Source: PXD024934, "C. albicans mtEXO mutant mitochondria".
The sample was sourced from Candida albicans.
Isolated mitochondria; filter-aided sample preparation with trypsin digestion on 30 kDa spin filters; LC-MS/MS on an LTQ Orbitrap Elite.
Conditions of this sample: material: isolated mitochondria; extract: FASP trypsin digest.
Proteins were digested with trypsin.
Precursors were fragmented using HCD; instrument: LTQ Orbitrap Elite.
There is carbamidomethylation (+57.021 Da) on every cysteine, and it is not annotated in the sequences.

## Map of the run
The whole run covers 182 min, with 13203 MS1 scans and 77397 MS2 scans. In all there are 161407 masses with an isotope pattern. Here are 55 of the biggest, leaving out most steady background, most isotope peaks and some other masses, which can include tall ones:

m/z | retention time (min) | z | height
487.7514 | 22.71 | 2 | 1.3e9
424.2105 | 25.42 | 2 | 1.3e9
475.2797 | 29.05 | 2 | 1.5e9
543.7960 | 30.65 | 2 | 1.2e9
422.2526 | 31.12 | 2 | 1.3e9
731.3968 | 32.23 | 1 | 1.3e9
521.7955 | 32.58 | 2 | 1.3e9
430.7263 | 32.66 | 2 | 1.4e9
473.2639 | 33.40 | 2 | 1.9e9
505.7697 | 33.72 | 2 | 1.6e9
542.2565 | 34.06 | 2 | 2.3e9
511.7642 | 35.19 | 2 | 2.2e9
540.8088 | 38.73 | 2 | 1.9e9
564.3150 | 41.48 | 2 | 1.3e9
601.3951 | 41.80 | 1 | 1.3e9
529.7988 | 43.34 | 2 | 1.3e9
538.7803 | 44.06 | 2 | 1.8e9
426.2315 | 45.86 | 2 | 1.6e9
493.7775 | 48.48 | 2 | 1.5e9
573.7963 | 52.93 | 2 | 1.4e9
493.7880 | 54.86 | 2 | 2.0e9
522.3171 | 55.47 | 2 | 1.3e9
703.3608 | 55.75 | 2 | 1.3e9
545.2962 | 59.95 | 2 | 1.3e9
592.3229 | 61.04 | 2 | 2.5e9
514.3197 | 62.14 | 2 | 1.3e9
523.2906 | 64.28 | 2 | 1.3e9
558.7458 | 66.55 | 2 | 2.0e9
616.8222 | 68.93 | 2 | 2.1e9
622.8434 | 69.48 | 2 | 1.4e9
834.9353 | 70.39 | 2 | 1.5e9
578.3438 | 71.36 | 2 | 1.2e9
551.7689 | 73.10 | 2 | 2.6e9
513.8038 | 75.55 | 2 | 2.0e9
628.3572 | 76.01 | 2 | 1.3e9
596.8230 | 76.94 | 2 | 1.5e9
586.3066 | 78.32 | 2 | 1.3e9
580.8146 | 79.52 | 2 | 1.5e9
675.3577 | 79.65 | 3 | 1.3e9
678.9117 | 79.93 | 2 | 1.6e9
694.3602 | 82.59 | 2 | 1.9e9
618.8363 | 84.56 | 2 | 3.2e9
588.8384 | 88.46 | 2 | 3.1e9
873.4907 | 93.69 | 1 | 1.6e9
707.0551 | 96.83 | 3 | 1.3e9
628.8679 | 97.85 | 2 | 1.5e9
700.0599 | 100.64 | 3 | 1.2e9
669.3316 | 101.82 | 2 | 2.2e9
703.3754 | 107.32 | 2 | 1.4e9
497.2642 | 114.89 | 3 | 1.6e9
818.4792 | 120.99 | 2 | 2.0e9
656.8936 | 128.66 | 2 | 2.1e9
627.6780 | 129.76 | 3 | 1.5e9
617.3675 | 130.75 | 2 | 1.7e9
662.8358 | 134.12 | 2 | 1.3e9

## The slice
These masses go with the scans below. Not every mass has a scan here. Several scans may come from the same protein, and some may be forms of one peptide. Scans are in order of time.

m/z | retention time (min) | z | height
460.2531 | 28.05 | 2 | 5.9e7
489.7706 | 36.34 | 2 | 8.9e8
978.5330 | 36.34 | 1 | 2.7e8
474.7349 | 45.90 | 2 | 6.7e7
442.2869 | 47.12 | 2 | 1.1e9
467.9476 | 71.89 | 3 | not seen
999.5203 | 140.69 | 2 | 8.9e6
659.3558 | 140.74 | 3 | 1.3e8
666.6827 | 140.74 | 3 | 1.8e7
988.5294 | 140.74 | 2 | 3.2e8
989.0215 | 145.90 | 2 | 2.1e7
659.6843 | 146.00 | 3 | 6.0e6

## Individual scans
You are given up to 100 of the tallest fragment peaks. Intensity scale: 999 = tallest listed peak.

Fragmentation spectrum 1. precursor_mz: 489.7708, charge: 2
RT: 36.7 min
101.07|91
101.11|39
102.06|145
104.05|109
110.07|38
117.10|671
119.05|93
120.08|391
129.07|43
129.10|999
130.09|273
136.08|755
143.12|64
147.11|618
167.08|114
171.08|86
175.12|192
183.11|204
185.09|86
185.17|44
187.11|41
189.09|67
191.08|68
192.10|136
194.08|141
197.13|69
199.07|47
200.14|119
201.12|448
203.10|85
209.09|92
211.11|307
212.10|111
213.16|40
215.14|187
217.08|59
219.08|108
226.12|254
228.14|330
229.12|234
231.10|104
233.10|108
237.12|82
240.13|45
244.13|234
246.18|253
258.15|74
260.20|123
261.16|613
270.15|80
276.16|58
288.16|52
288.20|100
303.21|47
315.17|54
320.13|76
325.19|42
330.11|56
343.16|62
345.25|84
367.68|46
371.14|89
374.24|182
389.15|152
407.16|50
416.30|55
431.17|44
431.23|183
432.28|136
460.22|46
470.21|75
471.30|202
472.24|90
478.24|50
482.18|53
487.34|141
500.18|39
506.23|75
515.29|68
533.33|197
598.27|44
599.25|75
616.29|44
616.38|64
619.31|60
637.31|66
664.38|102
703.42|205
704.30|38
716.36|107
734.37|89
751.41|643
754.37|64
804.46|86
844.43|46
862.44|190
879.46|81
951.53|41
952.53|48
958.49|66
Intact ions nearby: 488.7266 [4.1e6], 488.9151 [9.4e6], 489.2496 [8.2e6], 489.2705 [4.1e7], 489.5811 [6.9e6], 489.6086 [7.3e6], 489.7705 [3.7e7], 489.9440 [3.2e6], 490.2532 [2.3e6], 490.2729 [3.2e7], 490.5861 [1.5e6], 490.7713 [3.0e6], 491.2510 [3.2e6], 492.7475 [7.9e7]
Fragment ions: 147.11 -> y_1 +K, 246.18 -> y_2 +V, 345.25 -> y_3 +V, 432.28 -> y_4 +S, 533.33 -> y_5 +T, 664.38 -> y_6 +M, 751.41 -> y_7 +S, 879.46 -> y_8 +Q, 228.14 -> b_2 +VQ, 315.17 -> b_3 +S, 129.10 -> y_1-H2O, 130.09 -> y_1-NH3, 862.44 -> y_8-NH3, 431.23 -> y_8-H2O++, 211.11 -> b_2-NH3, 200.14 -> a_2, 270.15 -> int(TSV-H2O), 288.16 -> int(TSV), 320.13 -> int(SMT), 407.16 -> int(SMTS), 101.07 -> imm. Q, 101.11 -> imm. K, 104.05 -> imm. M
Sequence: VQSMTSVVK (99%)
Protein: Cytochrome b-c1 complex subunit 7, mitochondrial (QCR7, Q5ABS1)

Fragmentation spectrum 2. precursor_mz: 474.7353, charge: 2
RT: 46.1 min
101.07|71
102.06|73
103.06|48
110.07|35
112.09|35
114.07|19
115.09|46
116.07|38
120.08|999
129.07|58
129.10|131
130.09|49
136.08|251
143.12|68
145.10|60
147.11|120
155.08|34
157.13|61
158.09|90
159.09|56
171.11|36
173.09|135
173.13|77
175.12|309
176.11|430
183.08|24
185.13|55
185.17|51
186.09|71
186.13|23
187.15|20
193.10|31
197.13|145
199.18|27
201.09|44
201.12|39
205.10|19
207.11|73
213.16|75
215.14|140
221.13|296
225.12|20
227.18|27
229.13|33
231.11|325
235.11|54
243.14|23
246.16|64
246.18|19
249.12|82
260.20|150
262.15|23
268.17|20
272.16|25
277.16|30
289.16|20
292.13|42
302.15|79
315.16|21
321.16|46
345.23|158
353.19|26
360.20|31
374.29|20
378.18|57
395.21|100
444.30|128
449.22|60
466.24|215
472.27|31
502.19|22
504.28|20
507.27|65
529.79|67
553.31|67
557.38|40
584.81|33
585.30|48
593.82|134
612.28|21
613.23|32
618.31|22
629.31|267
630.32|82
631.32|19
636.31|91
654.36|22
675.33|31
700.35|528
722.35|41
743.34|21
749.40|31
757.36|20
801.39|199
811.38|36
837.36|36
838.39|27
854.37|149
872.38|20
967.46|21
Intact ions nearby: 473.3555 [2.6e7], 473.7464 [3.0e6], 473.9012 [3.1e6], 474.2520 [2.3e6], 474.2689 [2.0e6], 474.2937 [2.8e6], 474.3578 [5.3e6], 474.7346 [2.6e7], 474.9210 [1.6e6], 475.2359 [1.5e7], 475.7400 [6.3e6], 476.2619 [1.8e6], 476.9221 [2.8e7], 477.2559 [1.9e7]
Fragment ions: 175.12 -> y_1 +R, 395.21 -> y_3 +GY, 466.24 -> y_4 +A, 629.31 -> y_5 +Y, 315.16 -> y_5++, 700.35 -> y_6 +A, 801.39 -> y_7 +T, 249.12 -> b_2 +FT, 158.09 -> y_1-NH3, 321.16 -> y_2-NH3, 378.18 -> y_3-NH3, 449.22 -> y_4-NH3, 612.28 -> y_5-NH3, 231.11 -> b_2-H2O, 302.15 -> b_3-H2O, 221.13 -> a_2, 101.07 -> int(AG-CO), 129.07 -> int(AG), 145.10 -> int(TA-CO), 155.08 -> int(TA-H2O), 173.09 -> int(TA), 207.11 -> int(AY-CO), 235.11 -> int(AY), 292.13 -> int(YAG), 112.09 -> imm. R-NH3, 120.08 -> imm. F, 136.08 -> imm. Y
Sequence: FTAYAGYR (99%)
Protein: Cytochrome b-c1 complex subunit 7, mitochondrial (QCR7, Q5ABS1)
Likely co-fragmented peptide: EAIEFANR (2+), giving 201.09 -> b_2, 289.16 -> y_2, 360.20 -> y_3, 507.27 -> y_4, 636.31 -> y_5, 749.40 -> y_6

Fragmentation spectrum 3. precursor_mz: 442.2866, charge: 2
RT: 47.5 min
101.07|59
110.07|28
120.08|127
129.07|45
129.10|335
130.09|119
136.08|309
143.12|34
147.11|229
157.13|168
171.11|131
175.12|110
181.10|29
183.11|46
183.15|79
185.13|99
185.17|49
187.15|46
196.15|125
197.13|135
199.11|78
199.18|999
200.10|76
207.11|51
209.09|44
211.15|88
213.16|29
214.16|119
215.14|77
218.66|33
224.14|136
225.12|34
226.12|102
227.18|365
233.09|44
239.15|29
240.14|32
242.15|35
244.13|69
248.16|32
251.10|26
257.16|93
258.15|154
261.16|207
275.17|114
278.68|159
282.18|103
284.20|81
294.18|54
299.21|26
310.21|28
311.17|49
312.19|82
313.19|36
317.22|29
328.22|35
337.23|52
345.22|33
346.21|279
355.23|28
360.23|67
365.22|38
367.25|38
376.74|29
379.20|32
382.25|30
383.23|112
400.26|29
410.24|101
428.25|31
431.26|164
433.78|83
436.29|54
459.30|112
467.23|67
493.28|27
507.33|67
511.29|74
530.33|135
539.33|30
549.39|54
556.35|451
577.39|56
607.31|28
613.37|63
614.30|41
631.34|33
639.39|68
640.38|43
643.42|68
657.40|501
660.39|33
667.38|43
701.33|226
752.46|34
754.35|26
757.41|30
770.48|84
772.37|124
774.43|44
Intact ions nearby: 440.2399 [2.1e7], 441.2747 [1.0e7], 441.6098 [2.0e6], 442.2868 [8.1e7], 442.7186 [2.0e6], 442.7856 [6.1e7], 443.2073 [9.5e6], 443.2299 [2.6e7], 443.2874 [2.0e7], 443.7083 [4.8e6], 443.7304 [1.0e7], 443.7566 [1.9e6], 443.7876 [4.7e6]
Fragment ions: 147.11 -> y_1 +K, 275.17 -> y_2 +Q, 346.21 -> y_3 +A, 459.30 -> y_4 +L, 556.35 -> y_5 +P, 278.68 -> y_5++, 657.40 -> y_6 +T, 770.48 -> y_7 +I, 227.18 -> b_2 +II, 328.22 -> b_3 +T, 129.10 -> y_1-H2O, 130.09 -> y_1-NH3, 257.16 -> y_2-H2O, 258.15 -> y_2-NH3, 539.33 -> y_5-NH3, 639.39 -> y_6-H2O, 752.46 -> y_7-H2O, 376.74 -> y_7-H2O++, 310.21 -> b_3-H2O, 199.18 -> a_2, 282.18 -> int(PLA), 294.18 -> int(ITP-H2O), 312.19 -> int(ITP), 313.19 -> int(LAQ), 383.23 -> int(TPLA), 410.24 -> int(PLAQ), 101.07 -> imm. Q
Sequence: IITPLAQK (99%)
Protein: Cytochrome b-c1 complex subunit 7, mitochondrial (QCR7, Q5ABS1)
Likely co-fragmented peptide: IRPPIIAQSPTK (3+), giving 248.16 -> y_2, 345.22 -> y_3, 367.25 -> b_3, 577.39 -> b_5, 631.34 -> y_6

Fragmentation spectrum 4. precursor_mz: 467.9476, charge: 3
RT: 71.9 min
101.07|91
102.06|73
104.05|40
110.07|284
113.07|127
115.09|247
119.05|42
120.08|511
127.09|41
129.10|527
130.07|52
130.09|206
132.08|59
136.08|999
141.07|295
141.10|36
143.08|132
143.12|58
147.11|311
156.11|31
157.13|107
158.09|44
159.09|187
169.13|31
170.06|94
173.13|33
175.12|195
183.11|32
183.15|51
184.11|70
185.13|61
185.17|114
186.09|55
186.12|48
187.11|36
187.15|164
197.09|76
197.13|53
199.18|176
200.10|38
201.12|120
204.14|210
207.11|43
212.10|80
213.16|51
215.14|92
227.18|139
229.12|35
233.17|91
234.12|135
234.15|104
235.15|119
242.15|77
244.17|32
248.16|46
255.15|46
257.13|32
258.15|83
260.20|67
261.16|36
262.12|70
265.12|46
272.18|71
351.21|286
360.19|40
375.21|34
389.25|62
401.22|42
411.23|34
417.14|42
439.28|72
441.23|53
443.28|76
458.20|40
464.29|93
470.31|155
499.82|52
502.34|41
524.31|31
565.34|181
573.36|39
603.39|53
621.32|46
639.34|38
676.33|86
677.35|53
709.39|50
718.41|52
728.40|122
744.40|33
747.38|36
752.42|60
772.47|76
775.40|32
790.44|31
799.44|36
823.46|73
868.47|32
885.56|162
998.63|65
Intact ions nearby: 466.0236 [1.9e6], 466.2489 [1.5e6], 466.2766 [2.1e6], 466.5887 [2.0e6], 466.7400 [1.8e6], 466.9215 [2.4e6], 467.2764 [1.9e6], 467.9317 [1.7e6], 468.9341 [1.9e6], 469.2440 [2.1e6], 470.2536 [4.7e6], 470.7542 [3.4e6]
Fragment ions: 147.11 -> y_1 +K, 234.15 -> y_2 +S, 772.47 -> y_7, 885.56 -> y_8 +L, 443.28 -> y_8++, 998.63 -> y_9 +I, 499.82 -> y_9++, 573.36 -> y_10++ +F, 143.08 -> b_2 +AA, 257.13 -> b_3 +N, 129.10 -> y_1-H2O, 130.09 -> y_1-NH3, 115.09 -> a_2, 120.08 -> imm. F
Sequence: AANFILARPTLSK (99%)
Protein: Cytochrome b-c1 complex subunit 7, mitochondrial (QCR7, Q5ABS1)
Likely co-fragmented peptide: IAIDLYTK (2+), giving 185.13 -> b_2, 248.16 -> y_2, 411.23 -> y_3, 524.31 -> y_4, 639.34 -> y_5, 752.42 -> y_6, 790.44 -> b_7, 823.46 -> y_7

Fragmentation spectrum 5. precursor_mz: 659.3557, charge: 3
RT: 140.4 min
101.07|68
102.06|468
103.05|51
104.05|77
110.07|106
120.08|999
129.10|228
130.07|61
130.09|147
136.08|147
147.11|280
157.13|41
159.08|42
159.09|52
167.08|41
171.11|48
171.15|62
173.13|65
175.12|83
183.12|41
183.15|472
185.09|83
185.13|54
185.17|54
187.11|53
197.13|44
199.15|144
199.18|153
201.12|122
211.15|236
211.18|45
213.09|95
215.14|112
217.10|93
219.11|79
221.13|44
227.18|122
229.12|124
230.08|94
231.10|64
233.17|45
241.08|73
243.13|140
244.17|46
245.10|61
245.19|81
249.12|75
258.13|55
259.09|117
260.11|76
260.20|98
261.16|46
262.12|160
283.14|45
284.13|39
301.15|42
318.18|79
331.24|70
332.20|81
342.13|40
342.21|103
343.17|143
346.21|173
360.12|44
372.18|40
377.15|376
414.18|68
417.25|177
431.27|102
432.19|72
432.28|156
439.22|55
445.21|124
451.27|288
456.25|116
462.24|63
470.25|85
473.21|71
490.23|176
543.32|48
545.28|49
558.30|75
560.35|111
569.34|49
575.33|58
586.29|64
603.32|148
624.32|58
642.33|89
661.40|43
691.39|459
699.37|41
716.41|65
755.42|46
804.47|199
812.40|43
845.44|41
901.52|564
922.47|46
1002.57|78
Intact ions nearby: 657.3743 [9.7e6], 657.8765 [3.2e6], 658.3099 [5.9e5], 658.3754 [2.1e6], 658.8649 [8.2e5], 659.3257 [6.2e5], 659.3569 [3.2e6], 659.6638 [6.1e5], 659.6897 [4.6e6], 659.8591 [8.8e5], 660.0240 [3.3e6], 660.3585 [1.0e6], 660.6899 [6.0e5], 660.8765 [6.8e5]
Fragment ions: 147.11 -> y_1 +K, 260.20 -> y_2 +I, 331.24 -> y_3 +A, 432.28 -> y_4 +T, 560.35 -> y_5 +Q, 691.39 -> y_6 +M, 804.47 -> y_7 +I, 901.52 -> y_8 +P, 451.27 -> y_8++, 1002.57 -> y_9 +T, 262.12 -> b_2 +FN, 377.15 -> b_3 +D, 490.23 -> b_4 +L, 603.32 -> b_5 +L, 716.41 -> b_6 +L, 129.10 -> y_1-H2O, 130.09 -> y_1-NH3, 543.32 -> y_5-NH3, 245.10 -> b_2-NH3, 473.21 -> b_4-NH3, 586.29 -> b_5-NH3, 699.37 -> b_6-NH3, 462.24 -> a_4, 157.13 -> int(AI-CO), 183.15 -> int(PI-CO), 185.13 -> int(AI), 199.18 -> int(LL-CO), 201.12 -> int(DL-CO), 211.15 -> int(PI), 213.09 -> int(ET-H2O), 215.14 -> int(LE-CO), 227.18 -> int(LL), 229.12 -> int(DL), 230.08 -> int(ND), 231.10 -> int(ET), 241.08 -> int(EE-H2O), 243.13 -> int(LE), 259.09 -> int(EE), 260.11 -> int(MQ), 283.14 -> int(QTA-H2O), 301.15 -> int(QTA), 343.17 -> int(NDL), 372.18 -> int(LEE), 432.19 -> int(MQTA), 456.25 -> int(NDLL), 470.25 -> int(PIMQ), 642.33 -> int(PIMQTA), 101.07 -> imm. Q, 102.06 -> imm. E, 104.05 -> imm. M, 120.08 -> imm. F
Sequence: FNDLLLEETPIMQTAIK (99%)
Protein: Cytochrome b-c1 complex subunit 7, mitochondrial (QCR7, Q5ABS1)

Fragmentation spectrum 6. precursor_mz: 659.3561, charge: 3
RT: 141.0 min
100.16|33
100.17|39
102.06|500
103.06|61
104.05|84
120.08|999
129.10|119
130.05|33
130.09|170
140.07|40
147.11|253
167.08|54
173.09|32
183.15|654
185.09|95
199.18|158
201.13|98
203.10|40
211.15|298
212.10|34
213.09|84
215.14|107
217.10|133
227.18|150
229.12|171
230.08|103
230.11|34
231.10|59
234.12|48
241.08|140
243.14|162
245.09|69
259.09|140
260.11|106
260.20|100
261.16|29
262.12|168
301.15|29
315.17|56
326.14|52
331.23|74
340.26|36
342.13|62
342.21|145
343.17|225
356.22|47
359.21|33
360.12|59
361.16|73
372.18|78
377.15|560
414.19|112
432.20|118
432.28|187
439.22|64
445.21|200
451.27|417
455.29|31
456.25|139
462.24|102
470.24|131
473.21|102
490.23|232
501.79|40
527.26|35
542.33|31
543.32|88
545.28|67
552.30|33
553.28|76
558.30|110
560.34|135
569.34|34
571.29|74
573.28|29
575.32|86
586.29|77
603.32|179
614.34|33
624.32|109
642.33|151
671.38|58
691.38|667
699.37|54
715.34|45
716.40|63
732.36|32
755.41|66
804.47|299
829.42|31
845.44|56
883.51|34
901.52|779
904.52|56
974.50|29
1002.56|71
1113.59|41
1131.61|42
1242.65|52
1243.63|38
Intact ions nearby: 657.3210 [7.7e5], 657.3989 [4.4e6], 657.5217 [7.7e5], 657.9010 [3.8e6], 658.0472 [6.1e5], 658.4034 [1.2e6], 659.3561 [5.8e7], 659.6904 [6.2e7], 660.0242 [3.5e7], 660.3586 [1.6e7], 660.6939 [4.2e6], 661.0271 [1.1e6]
Same precursor as scan 5. Recurring here: scan 5's y_3, y_4, y_5, y_6, y_7, y_8, y_8++ and y_9.
Fragment ions: 147.11 -> y_1 +K, 260.20 -> y_2 +I, 331.23 -> y_3 +A, 432.28 -> y_4 +T, 560.34 -> y_5 +Q, 691.38 -> y_6 +M, 804.47 -> y_7 +I, 901.52 -> y_8 +P, 451.27 -> y_8++, 1002.56 -> y_9 +T, 501.79 -> y_9++, 1131.61 -> y_10 +E, 262.12 -> b_2 +FN, 377.15 -> b_3 +D, 490.23 -> b_4 +L, 603.32 -> b_5 +L, 716.40 -> b_6 +L, 845.44 -> b_7 +E, 974.50 -> b_8 +E, 129.10 -> y_1-H2O, 130.09 -> y_1-NH3, 542.33 -> y_5-H2O, 543.32 -> y_5-NH3, 883.51 -> y_8-H2O, 1113.59 -> y_10-H2O, 1242.65 -> y_11-H2O, 1243.63 -> y_11-NH3, 245.09 -> b_2-NH3, 360.12 -> b_3-NH3, 473.21 -> b_4-NH3, 586.29 -> b_5-NH3, 699.37 -> b_6-NH3, 234.12 -> a_2, 462.24 -> a_4, 575.32 -> a_5, 173.09 -> int(TA), 183.15 -> int(PI-CO), 199.18 -> int(LL-CO), 201.13 -> int(DL-CO), 203.10 -> int(ET-CO), 211.15 -> int(PI), 212.10 -> int(QT-H2O), 213.09 -> int(ET-H2O), 215.14 -> int(LE-CO), 227.18 -> int(LL), 229.12 -> int(DL), 230.08 -> int(ND), 230.11 -> int(QT), 231.10 -> int(ET), 241.08 -> int(EE-H2O), 243.14 -> int(LE), 259.09 -> int(EE), 260.11 -> int(MQ), 301.15 -> int(QTA), 340.26 -> int(LLL), 342.21 -> int(DLL), 356.22 -> int(LLE), 361.16 -> int(MQT), 372.18 -> int(LEE), 432.20 -> int(MQTA), 455.29 -> int(DLLL), 456.25 -> int(NDLL), 470.24 -> int(PIMQ), 571.29 -> int(PIMQT), 642.33 -> int(PIMQTA), 102.06 -> imm. E, 104.05 -> imm. M, 120.08 -> imm. F
Sequence: FNDLLLEETPIMQTAIK (99%)
Protein: Cytochrome b-c1 complex subunit 7, mitochondrial (QCR7, Q5ABS1)

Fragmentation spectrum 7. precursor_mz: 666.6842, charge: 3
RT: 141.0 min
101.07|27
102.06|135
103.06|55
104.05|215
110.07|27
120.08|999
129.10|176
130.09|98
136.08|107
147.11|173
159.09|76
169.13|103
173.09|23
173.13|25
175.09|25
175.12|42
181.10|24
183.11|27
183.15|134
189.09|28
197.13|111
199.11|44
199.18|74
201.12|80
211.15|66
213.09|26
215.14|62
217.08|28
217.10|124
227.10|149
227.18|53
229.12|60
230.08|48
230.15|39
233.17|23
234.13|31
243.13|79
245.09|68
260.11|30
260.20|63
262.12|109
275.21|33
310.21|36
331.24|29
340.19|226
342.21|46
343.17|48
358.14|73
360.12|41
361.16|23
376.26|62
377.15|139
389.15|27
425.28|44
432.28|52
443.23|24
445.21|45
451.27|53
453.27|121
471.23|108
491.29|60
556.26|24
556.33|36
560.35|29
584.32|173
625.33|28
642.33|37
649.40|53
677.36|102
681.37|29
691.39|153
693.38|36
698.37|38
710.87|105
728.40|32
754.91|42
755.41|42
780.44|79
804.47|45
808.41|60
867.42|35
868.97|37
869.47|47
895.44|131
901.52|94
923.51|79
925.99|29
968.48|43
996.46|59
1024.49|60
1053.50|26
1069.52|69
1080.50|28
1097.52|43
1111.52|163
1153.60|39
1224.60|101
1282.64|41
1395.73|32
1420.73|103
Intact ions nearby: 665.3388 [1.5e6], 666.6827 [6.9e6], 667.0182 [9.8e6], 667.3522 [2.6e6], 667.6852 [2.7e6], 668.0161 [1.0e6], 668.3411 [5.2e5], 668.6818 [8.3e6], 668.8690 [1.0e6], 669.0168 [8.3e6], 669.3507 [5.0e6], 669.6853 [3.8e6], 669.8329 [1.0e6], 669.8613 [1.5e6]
Against scan 6, the neutral mass is about 21.98 Da heavier. Shared peaks include scan 6's y_2, y_3, y_4, y_5, y_6, y_7, y_8 and y_8++. Shifted by that mass: that scan's b_8 to 996.46, y_10 to 1153.60.
Fragment ions: 147.11 -> y_1 +K, 260.20 -> y_2 +I, 331.24 -> y_3 +A, 432.28 -> y_4 +T, 560.35 -> y_5 +Q, 691.39 -> y_6 +M, 804.47 -> y_7 +I, 901.52 -> y_8 +P, 451.27 -> y_8++, 1153.60 -> y_10 +E[+21.9819]T, 1282.64 -> y_11 +E, 1395.73 -> y_12 +L, 698.37 -> y_12++, 754.91 -> y_13++ +L, 868.97 -> y_15++ +DL, 925.99 -> y_16++ +N, 262.12 -> b_2 +FN, 377.15 -> b_3 +D, 996.46 -> b_8, 1097.52 -> b_9 +T, 129.10 -> y_1-H2O, 130.09 -> y_1-NH3, 245.09 -> b_2-NH3, 360.12 -> b_3-NH3, 1080.50 -> b_9-NH3, 234.13 -> a_2, 968.48 -> a_8, 1069.52 -> a_9, 342.21 -> int(DLL), 361.16 -> int(MQT), 443.23 -> int(TPIM), 642.33 -> int(PIMQTA), 101.07 -> imm. Q, 102.06 -> imm. E, 104.05 -> imm. M, 120.08 -> imm. F, 869.47 -> y_15++ isotope
Sequence: FNDLLLEETPIMQTAIK with a sodium ion in place of a proton (+21.982 Da) (unlocalised) (90%)
Protein: Cytochrome b-c1 complex subunit 7, mitochondrial (QCR7, Q5ABS1)

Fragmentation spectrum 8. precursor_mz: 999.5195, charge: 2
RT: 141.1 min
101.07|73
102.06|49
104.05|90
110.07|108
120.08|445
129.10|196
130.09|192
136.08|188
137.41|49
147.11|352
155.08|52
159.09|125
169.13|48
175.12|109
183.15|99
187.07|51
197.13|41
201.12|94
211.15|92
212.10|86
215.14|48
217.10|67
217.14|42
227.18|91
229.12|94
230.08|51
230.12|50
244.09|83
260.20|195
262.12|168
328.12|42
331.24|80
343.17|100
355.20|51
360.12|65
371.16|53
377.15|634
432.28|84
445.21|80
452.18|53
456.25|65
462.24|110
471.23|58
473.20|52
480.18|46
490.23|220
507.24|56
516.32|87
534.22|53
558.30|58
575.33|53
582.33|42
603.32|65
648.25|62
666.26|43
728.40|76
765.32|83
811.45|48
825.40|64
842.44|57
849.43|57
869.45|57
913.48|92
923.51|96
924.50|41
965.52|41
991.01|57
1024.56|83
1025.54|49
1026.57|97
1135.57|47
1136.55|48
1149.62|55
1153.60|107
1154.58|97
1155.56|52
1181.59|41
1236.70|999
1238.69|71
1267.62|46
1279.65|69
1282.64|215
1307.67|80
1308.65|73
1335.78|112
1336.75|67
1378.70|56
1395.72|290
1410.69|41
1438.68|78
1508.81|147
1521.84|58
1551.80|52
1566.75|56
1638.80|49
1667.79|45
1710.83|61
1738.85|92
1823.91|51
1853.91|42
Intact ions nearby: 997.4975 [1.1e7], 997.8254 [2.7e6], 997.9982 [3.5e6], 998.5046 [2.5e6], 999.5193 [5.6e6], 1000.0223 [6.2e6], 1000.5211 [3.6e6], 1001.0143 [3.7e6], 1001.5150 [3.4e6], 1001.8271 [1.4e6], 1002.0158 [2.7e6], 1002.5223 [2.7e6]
The same neutral mass and time as scan 7, whose b_2, b_3, y_2, y_3, y_4, y_10, y_11 and y_12 recur. So this is probably the same peptide, although on its own this scan gives no match.
Fragment ions: no assignments
Sequence: no confident match

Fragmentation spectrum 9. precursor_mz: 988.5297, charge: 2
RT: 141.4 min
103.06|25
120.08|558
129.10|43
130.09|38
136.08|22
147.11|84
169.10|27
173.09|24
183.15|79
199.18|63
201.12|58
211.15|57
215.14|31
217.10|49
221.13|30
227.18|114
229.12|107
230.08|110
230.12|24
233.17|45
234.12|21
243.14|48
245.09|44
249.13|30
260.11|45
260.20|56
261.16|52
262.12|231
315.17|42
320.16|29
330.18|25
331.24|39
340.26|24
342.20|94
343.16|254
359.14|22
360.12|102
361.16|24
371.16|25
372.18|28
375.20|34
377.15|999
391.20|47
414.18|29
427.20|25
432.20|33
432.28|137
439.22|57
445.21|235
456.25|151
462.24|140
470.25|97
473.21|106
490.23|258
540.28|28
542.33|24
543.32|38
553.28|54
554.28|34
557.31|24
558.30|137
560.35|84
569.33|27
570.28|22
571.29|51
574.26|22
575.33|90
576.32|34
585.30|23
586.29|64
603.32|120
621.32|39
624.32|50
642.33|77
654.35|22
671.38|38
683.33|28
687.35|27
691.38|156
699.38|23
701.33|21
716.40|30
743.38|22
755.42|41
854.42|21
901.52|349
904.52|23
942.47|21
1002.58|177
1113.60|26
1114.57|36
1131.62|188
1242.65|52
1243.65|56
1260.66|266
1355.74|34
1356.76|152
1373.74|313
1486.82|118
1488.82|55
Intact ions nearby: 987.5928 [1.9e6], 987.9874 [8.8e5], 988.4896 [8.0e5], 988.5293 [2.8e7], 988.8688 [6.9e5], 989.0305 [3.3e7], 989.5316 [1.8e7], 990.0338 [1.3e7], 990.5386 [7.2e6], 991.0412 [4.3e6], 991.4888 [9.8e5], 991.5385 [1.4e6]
Same neutral mass as scan 5, at another charge. Recurring here: that scan's y_1, y_2, y_3, y_4, y_5, y_6, y_8 and y_9.
Fragment ions: 147.11 -> y_1 +K, 260.20 -> y_2 +I, 331.24 -> y_3 +A, 432.28 -> y_4 +T, 560.35 -> y_5 +Q, 691.38 -> y_6 +M, 901.52 -> y_8 +PI, 1002.58 -> y_9 +T, 1131.62 -> y_10 +E, 1260.66 -> y_11 +E, 1373.74 -> y_12 +L, 1486.82 -> y_13 +L, 262.12 -> b_2 +FN, 377.15 -> b_3 +D, 490.23 -> b_4 +L, 603.32 -> b_5 +L, 716.40 -> b_6 +L, 129.10 -> y_1-H2O, 130.09 -> y_1-NH3, 542.33 -> y_5-H2O, 543.32 -> y_5-NH3, 1113.60 -> y_10-H2O, 557.31 -> y_10-H2O++, 1242.65 -> y_11-H2O, 1355.74 -> y_12-H2O, 245.09 -> b_2-NH3, 359.14 -> b_3-H2O, 360.12 -> b_3-NH3, 473.21 -> b_4-NH3, 585.30 -> b_5-H2O, 586.29 -> b_5-NH3, 699.38 -> b_6-NH3, 234.12 -> a_2, 462.24 -> a_4, 575.33 -> a_5, 173.09 -> int(TA), 183.15 -> int(PI-CO), 199.18 -> int(LL-CO), 201.12 -> int(DL-CO), 211.15 -> int(PI), 215.14 -> int(LE-CO), 227.18 -> int(LL), 229.12 -> int(DL), 230.08 -> int(ND), 230.12 -> int(QT), 243.14 -> int(LE), 260.11 -> int(MQ), 340.26 -> int(LLL), 342.20 -> int(DLL), 343.16 -> int(NDL), 361.16 -> int(MQT), 372.18 -> int(LEE), 432.20 -> int(MQTA), 456.25 -> int(NDLL), 470.25 -> int(PIMQ), 571.29 -> int(PIMQT), 642.33 -> int(PIMQTA), 120.08 -> imm. F, 1243.65 -> y_11-H2O isotope
Sequence: FNDLLLEETPIMQTAIK (99%)
Protein: Cytochrome b-c1 complex subunit 7, mitochondrial (QCR7, Q5ABS1)

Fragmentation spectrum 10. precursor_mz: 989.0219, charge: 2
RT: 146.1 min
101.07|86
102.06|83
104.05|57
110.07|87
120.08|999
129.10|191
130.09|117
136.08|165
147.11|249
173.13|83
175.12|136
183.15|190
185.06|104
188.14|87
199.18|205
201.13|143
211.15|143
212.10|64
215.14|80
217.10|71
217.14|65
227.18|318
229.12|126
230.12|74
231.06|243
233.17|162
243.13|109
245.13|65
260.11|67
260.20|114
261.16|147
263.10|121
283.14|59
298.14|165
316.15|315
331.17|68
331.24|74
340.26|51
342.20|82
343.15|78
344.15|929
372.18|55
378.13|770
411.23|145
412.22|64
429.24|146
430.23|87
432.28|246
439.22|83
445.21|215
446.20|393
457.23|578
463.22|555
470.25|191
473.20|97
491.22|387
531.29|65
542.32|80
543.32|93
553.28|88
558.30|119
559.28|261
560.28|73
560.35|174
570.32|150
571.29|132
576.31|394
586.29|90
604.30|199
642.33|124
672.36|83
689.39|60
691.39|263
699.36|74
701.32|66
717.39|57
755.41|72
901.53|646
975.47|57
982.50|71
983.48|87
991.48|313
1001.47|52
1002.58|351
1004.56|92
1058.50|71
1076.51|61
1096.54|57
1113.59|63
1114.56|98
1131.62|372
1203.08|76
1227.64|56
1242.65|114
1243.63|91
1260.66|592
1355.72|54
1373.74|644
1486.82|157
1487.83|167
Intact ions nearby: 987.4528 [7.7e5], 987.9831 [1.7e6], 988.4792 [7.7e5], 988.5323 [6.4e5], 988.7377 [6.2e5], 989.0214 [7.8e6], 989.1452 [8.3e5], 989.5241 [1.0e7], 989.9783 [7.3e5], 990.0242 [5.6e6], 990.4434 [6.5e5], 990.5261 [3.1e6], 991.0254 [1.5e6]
Against scan 6, this peptide measures about 0.98 Da heavier. Recurring here: that scan's y_1, y_2, y_3, y_4, y_6, y_8, y_9 and y_10. Shifted by that mass: that scan's b_2 to 263.10, b_3 to 378.13, b_4 to 491.22, b_5 to 604.30, b_6 to 717.39.
Fragment ions: 147.11 -> y_1 +K, 260.20 -> y_2 +I, 331.24 -> y_3 +A, 432.28 -> y_4 +T, 691.39 -> y_6 +MQ, 901.53 -> y_8 +PI, 1002.58 -> y_9 +T, 1131.62 -> y_10 +E, 1260.66 -> y_11 +E, 1373.74 -> y_12 +L, 1486.82 -> y_13 +L, 263.10 -> b_2 +FN[+0.9840], 378.13 -> b_3 +D, 491.22 -> b_4 +L, 604.30 -> b_5 +L, 717.39 -> b_6 +L, 975.47 -> b_8 +EE, 1076.51 -> b_9 +T, 129.10 -> y_1-H2O, 130.09 -> y_1-NH3, 543.32 -> y_5-NH3, 1242.65 -> y_11-H2O, 1243.63 -> y_11-NH3, 1355.72 -> y_12-H2O, 473.20 -> b_4-H2O, 586.29 -> b_5-H2O, 1058.50 -> b_9-H2O, 463.22 -> a_4, 576.31 -> a_5, 689.39 -> a_6, 183.15 -> int(PI-CO), 199.18 -> int(LL-CO), 201.13 -> int(DL-CO), 211.15 -> int(PI), 212.10 -> int(QT-H2O), 215.14 -> int(LE-CO), 227.18 -> int(LL), 229.12 -> int(DL), 230.12 -> int(QT), 231.06 -> int(N[+0.9840]D), 243.13 -> int(LE), 245.13 -> int(IM), 260.11 -> int(MQ), 340.26 -> int(LLL), 342.20 -> int(DLL), 344.15 -> int(N[+0.9840]DL), 372.18 -> int(LEE), 457.23 -> int(N[+0.9840]DLL), 470.25 -> int(PIMQ), 571.29 -> int(PIMQT), 642.33 -> int(PIMQTA), 101.07 -> imm. Q, 102.06 -> imm. E, 104.05 -> imm. M, 120.08 -> imm. F, 1487.83 -> y_13 isotope
Sequence: FN[+0.9840]DLLLEETPIMQTAIK (98%)
Protein: Cytochrome b-c1 complex subunit 7, mitochondrial (QCR7, Q5ABS1)

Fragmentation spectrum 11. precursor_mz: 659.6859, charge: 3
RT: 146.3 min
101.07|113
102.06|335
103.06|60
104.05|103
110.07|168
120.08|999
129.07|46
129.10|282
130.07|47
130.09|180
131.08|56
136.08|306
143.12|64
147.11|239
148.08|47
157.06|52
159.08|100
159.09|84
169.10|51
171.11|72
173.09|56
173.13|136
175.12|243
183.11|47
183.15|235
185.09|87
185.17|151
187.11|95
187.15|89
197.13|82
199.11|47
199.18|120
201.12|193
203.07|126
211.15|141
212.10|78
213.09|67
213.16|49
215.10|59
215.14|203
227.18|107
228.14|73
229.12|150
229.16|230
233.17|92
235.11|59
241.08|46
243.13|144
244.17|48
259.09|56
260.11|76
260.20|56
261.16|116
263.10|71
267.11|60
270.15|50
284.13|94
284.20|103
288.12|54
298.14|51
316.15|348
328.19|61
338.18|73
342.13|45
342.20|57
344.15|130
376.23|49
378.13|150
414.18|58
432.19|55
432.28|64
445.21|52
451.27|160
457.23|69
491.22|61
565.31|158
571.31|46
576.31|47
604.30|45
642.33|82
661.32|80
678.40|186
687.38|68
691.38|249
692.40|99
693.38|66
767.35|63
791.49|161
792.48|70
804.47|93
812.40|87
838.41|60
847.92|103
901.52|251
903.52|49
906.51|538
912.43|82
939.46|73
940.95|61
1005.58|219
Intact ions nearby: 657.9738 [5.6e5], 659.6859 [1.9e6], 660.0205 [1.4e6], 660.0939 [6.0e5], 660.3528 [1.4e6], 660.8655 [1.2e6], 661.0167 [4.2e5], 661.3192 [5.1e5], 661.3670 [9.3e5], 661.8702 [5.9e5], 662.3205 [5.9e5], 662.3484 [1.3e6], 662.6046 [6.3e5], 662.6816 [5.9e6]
The same neutral mass as scan 10, in a different charge state and at about the same time. Recurring here: scan 10's b_3, b_4, b_5, y_1, y_2, y_4, y_6 and y_8.
Fragment ions: 147.11 -> y_1 +K, 260.20 -> y_2 +I, 432.28 -> y_4 +TA, 691.38 -> y_6 +MQ, 804.47 -> y_7 +I, 901.52 -> y_8 +P, 451.27 -> y_8++, 687.38 -> y_12++, 263.10 -> b_2 +FN[+0.9840], 378.13 -> b_3 +D, 491.22 -> b_4 +L, 604.30 -> b_5 +L, 129.10 -> y_1-H2O, 130.09 -> y_1-NH3, 235.11 -> a_2, 576.31 -> a_5, 342.20 -> int(DLL), 344.15 -> int(N[+0.9840]DL), 432.19 -> int(MQTA), 457.23 -> int(N[+0.9840]DLL), 642.33 -> int(PIMQTA), 101.07 -> imm. Q, 102.06 -> imm. E, 104.05 -> imm. M, 120.08 -> imm. F
Sequence: FN[+0.9840]DLLLEETPIMQTAIK (98%)
Protein: Cytochrome b-c1 complex subunit 7, mitochondrial (QCR7, Q5ABS1)

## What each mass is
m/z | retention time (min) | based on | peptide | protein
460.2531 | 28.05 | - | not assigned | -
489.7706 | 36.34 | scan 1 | VQSMTSVVK | QCR7
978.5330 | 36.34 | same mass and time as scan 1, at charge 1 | VQSMTSVVK | QCR7
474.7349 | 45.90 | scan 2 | FTAYAGYR | QCR7
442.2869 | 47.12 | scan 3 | IITPLAQK | QCR7
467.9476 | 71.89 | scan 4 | AANFILARPTLSK | QCR7
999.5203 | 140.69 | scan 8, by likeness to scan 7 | FNDLLLEETPIMQTAIK with a sodium ion in place of a proton (+21.982 Da); the site is not settled | QCR7
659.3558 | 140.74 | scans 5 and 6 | FNDLLLEETPIMQTAIK | QCR7
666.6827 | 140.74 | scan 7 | FNDLLLEETPIMQTAIK plus a sodium ion in place of a proton (+21.982 Da), site not determined | QCR7
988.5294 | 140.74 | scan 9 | FNDLLLEETPIMQTAIK | QCR7
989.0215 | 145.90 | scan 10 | FN[+0.9840]DLLLEETPIMQTAIK | QCR7
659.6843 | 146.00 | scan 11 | FN[+0.9840]DLLLEETPIMQTAIK | QCR7

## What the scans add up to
- Scans 1, 2, 3, 4, 5, 6, 7, 9, 10 and 11: 5 peptides of Cytochrome b-c1 complex subunit 7, mitochondrial (QCR7, Q5ABS1). These scans cover residues 2-39 and 45-61 of its 127 residues.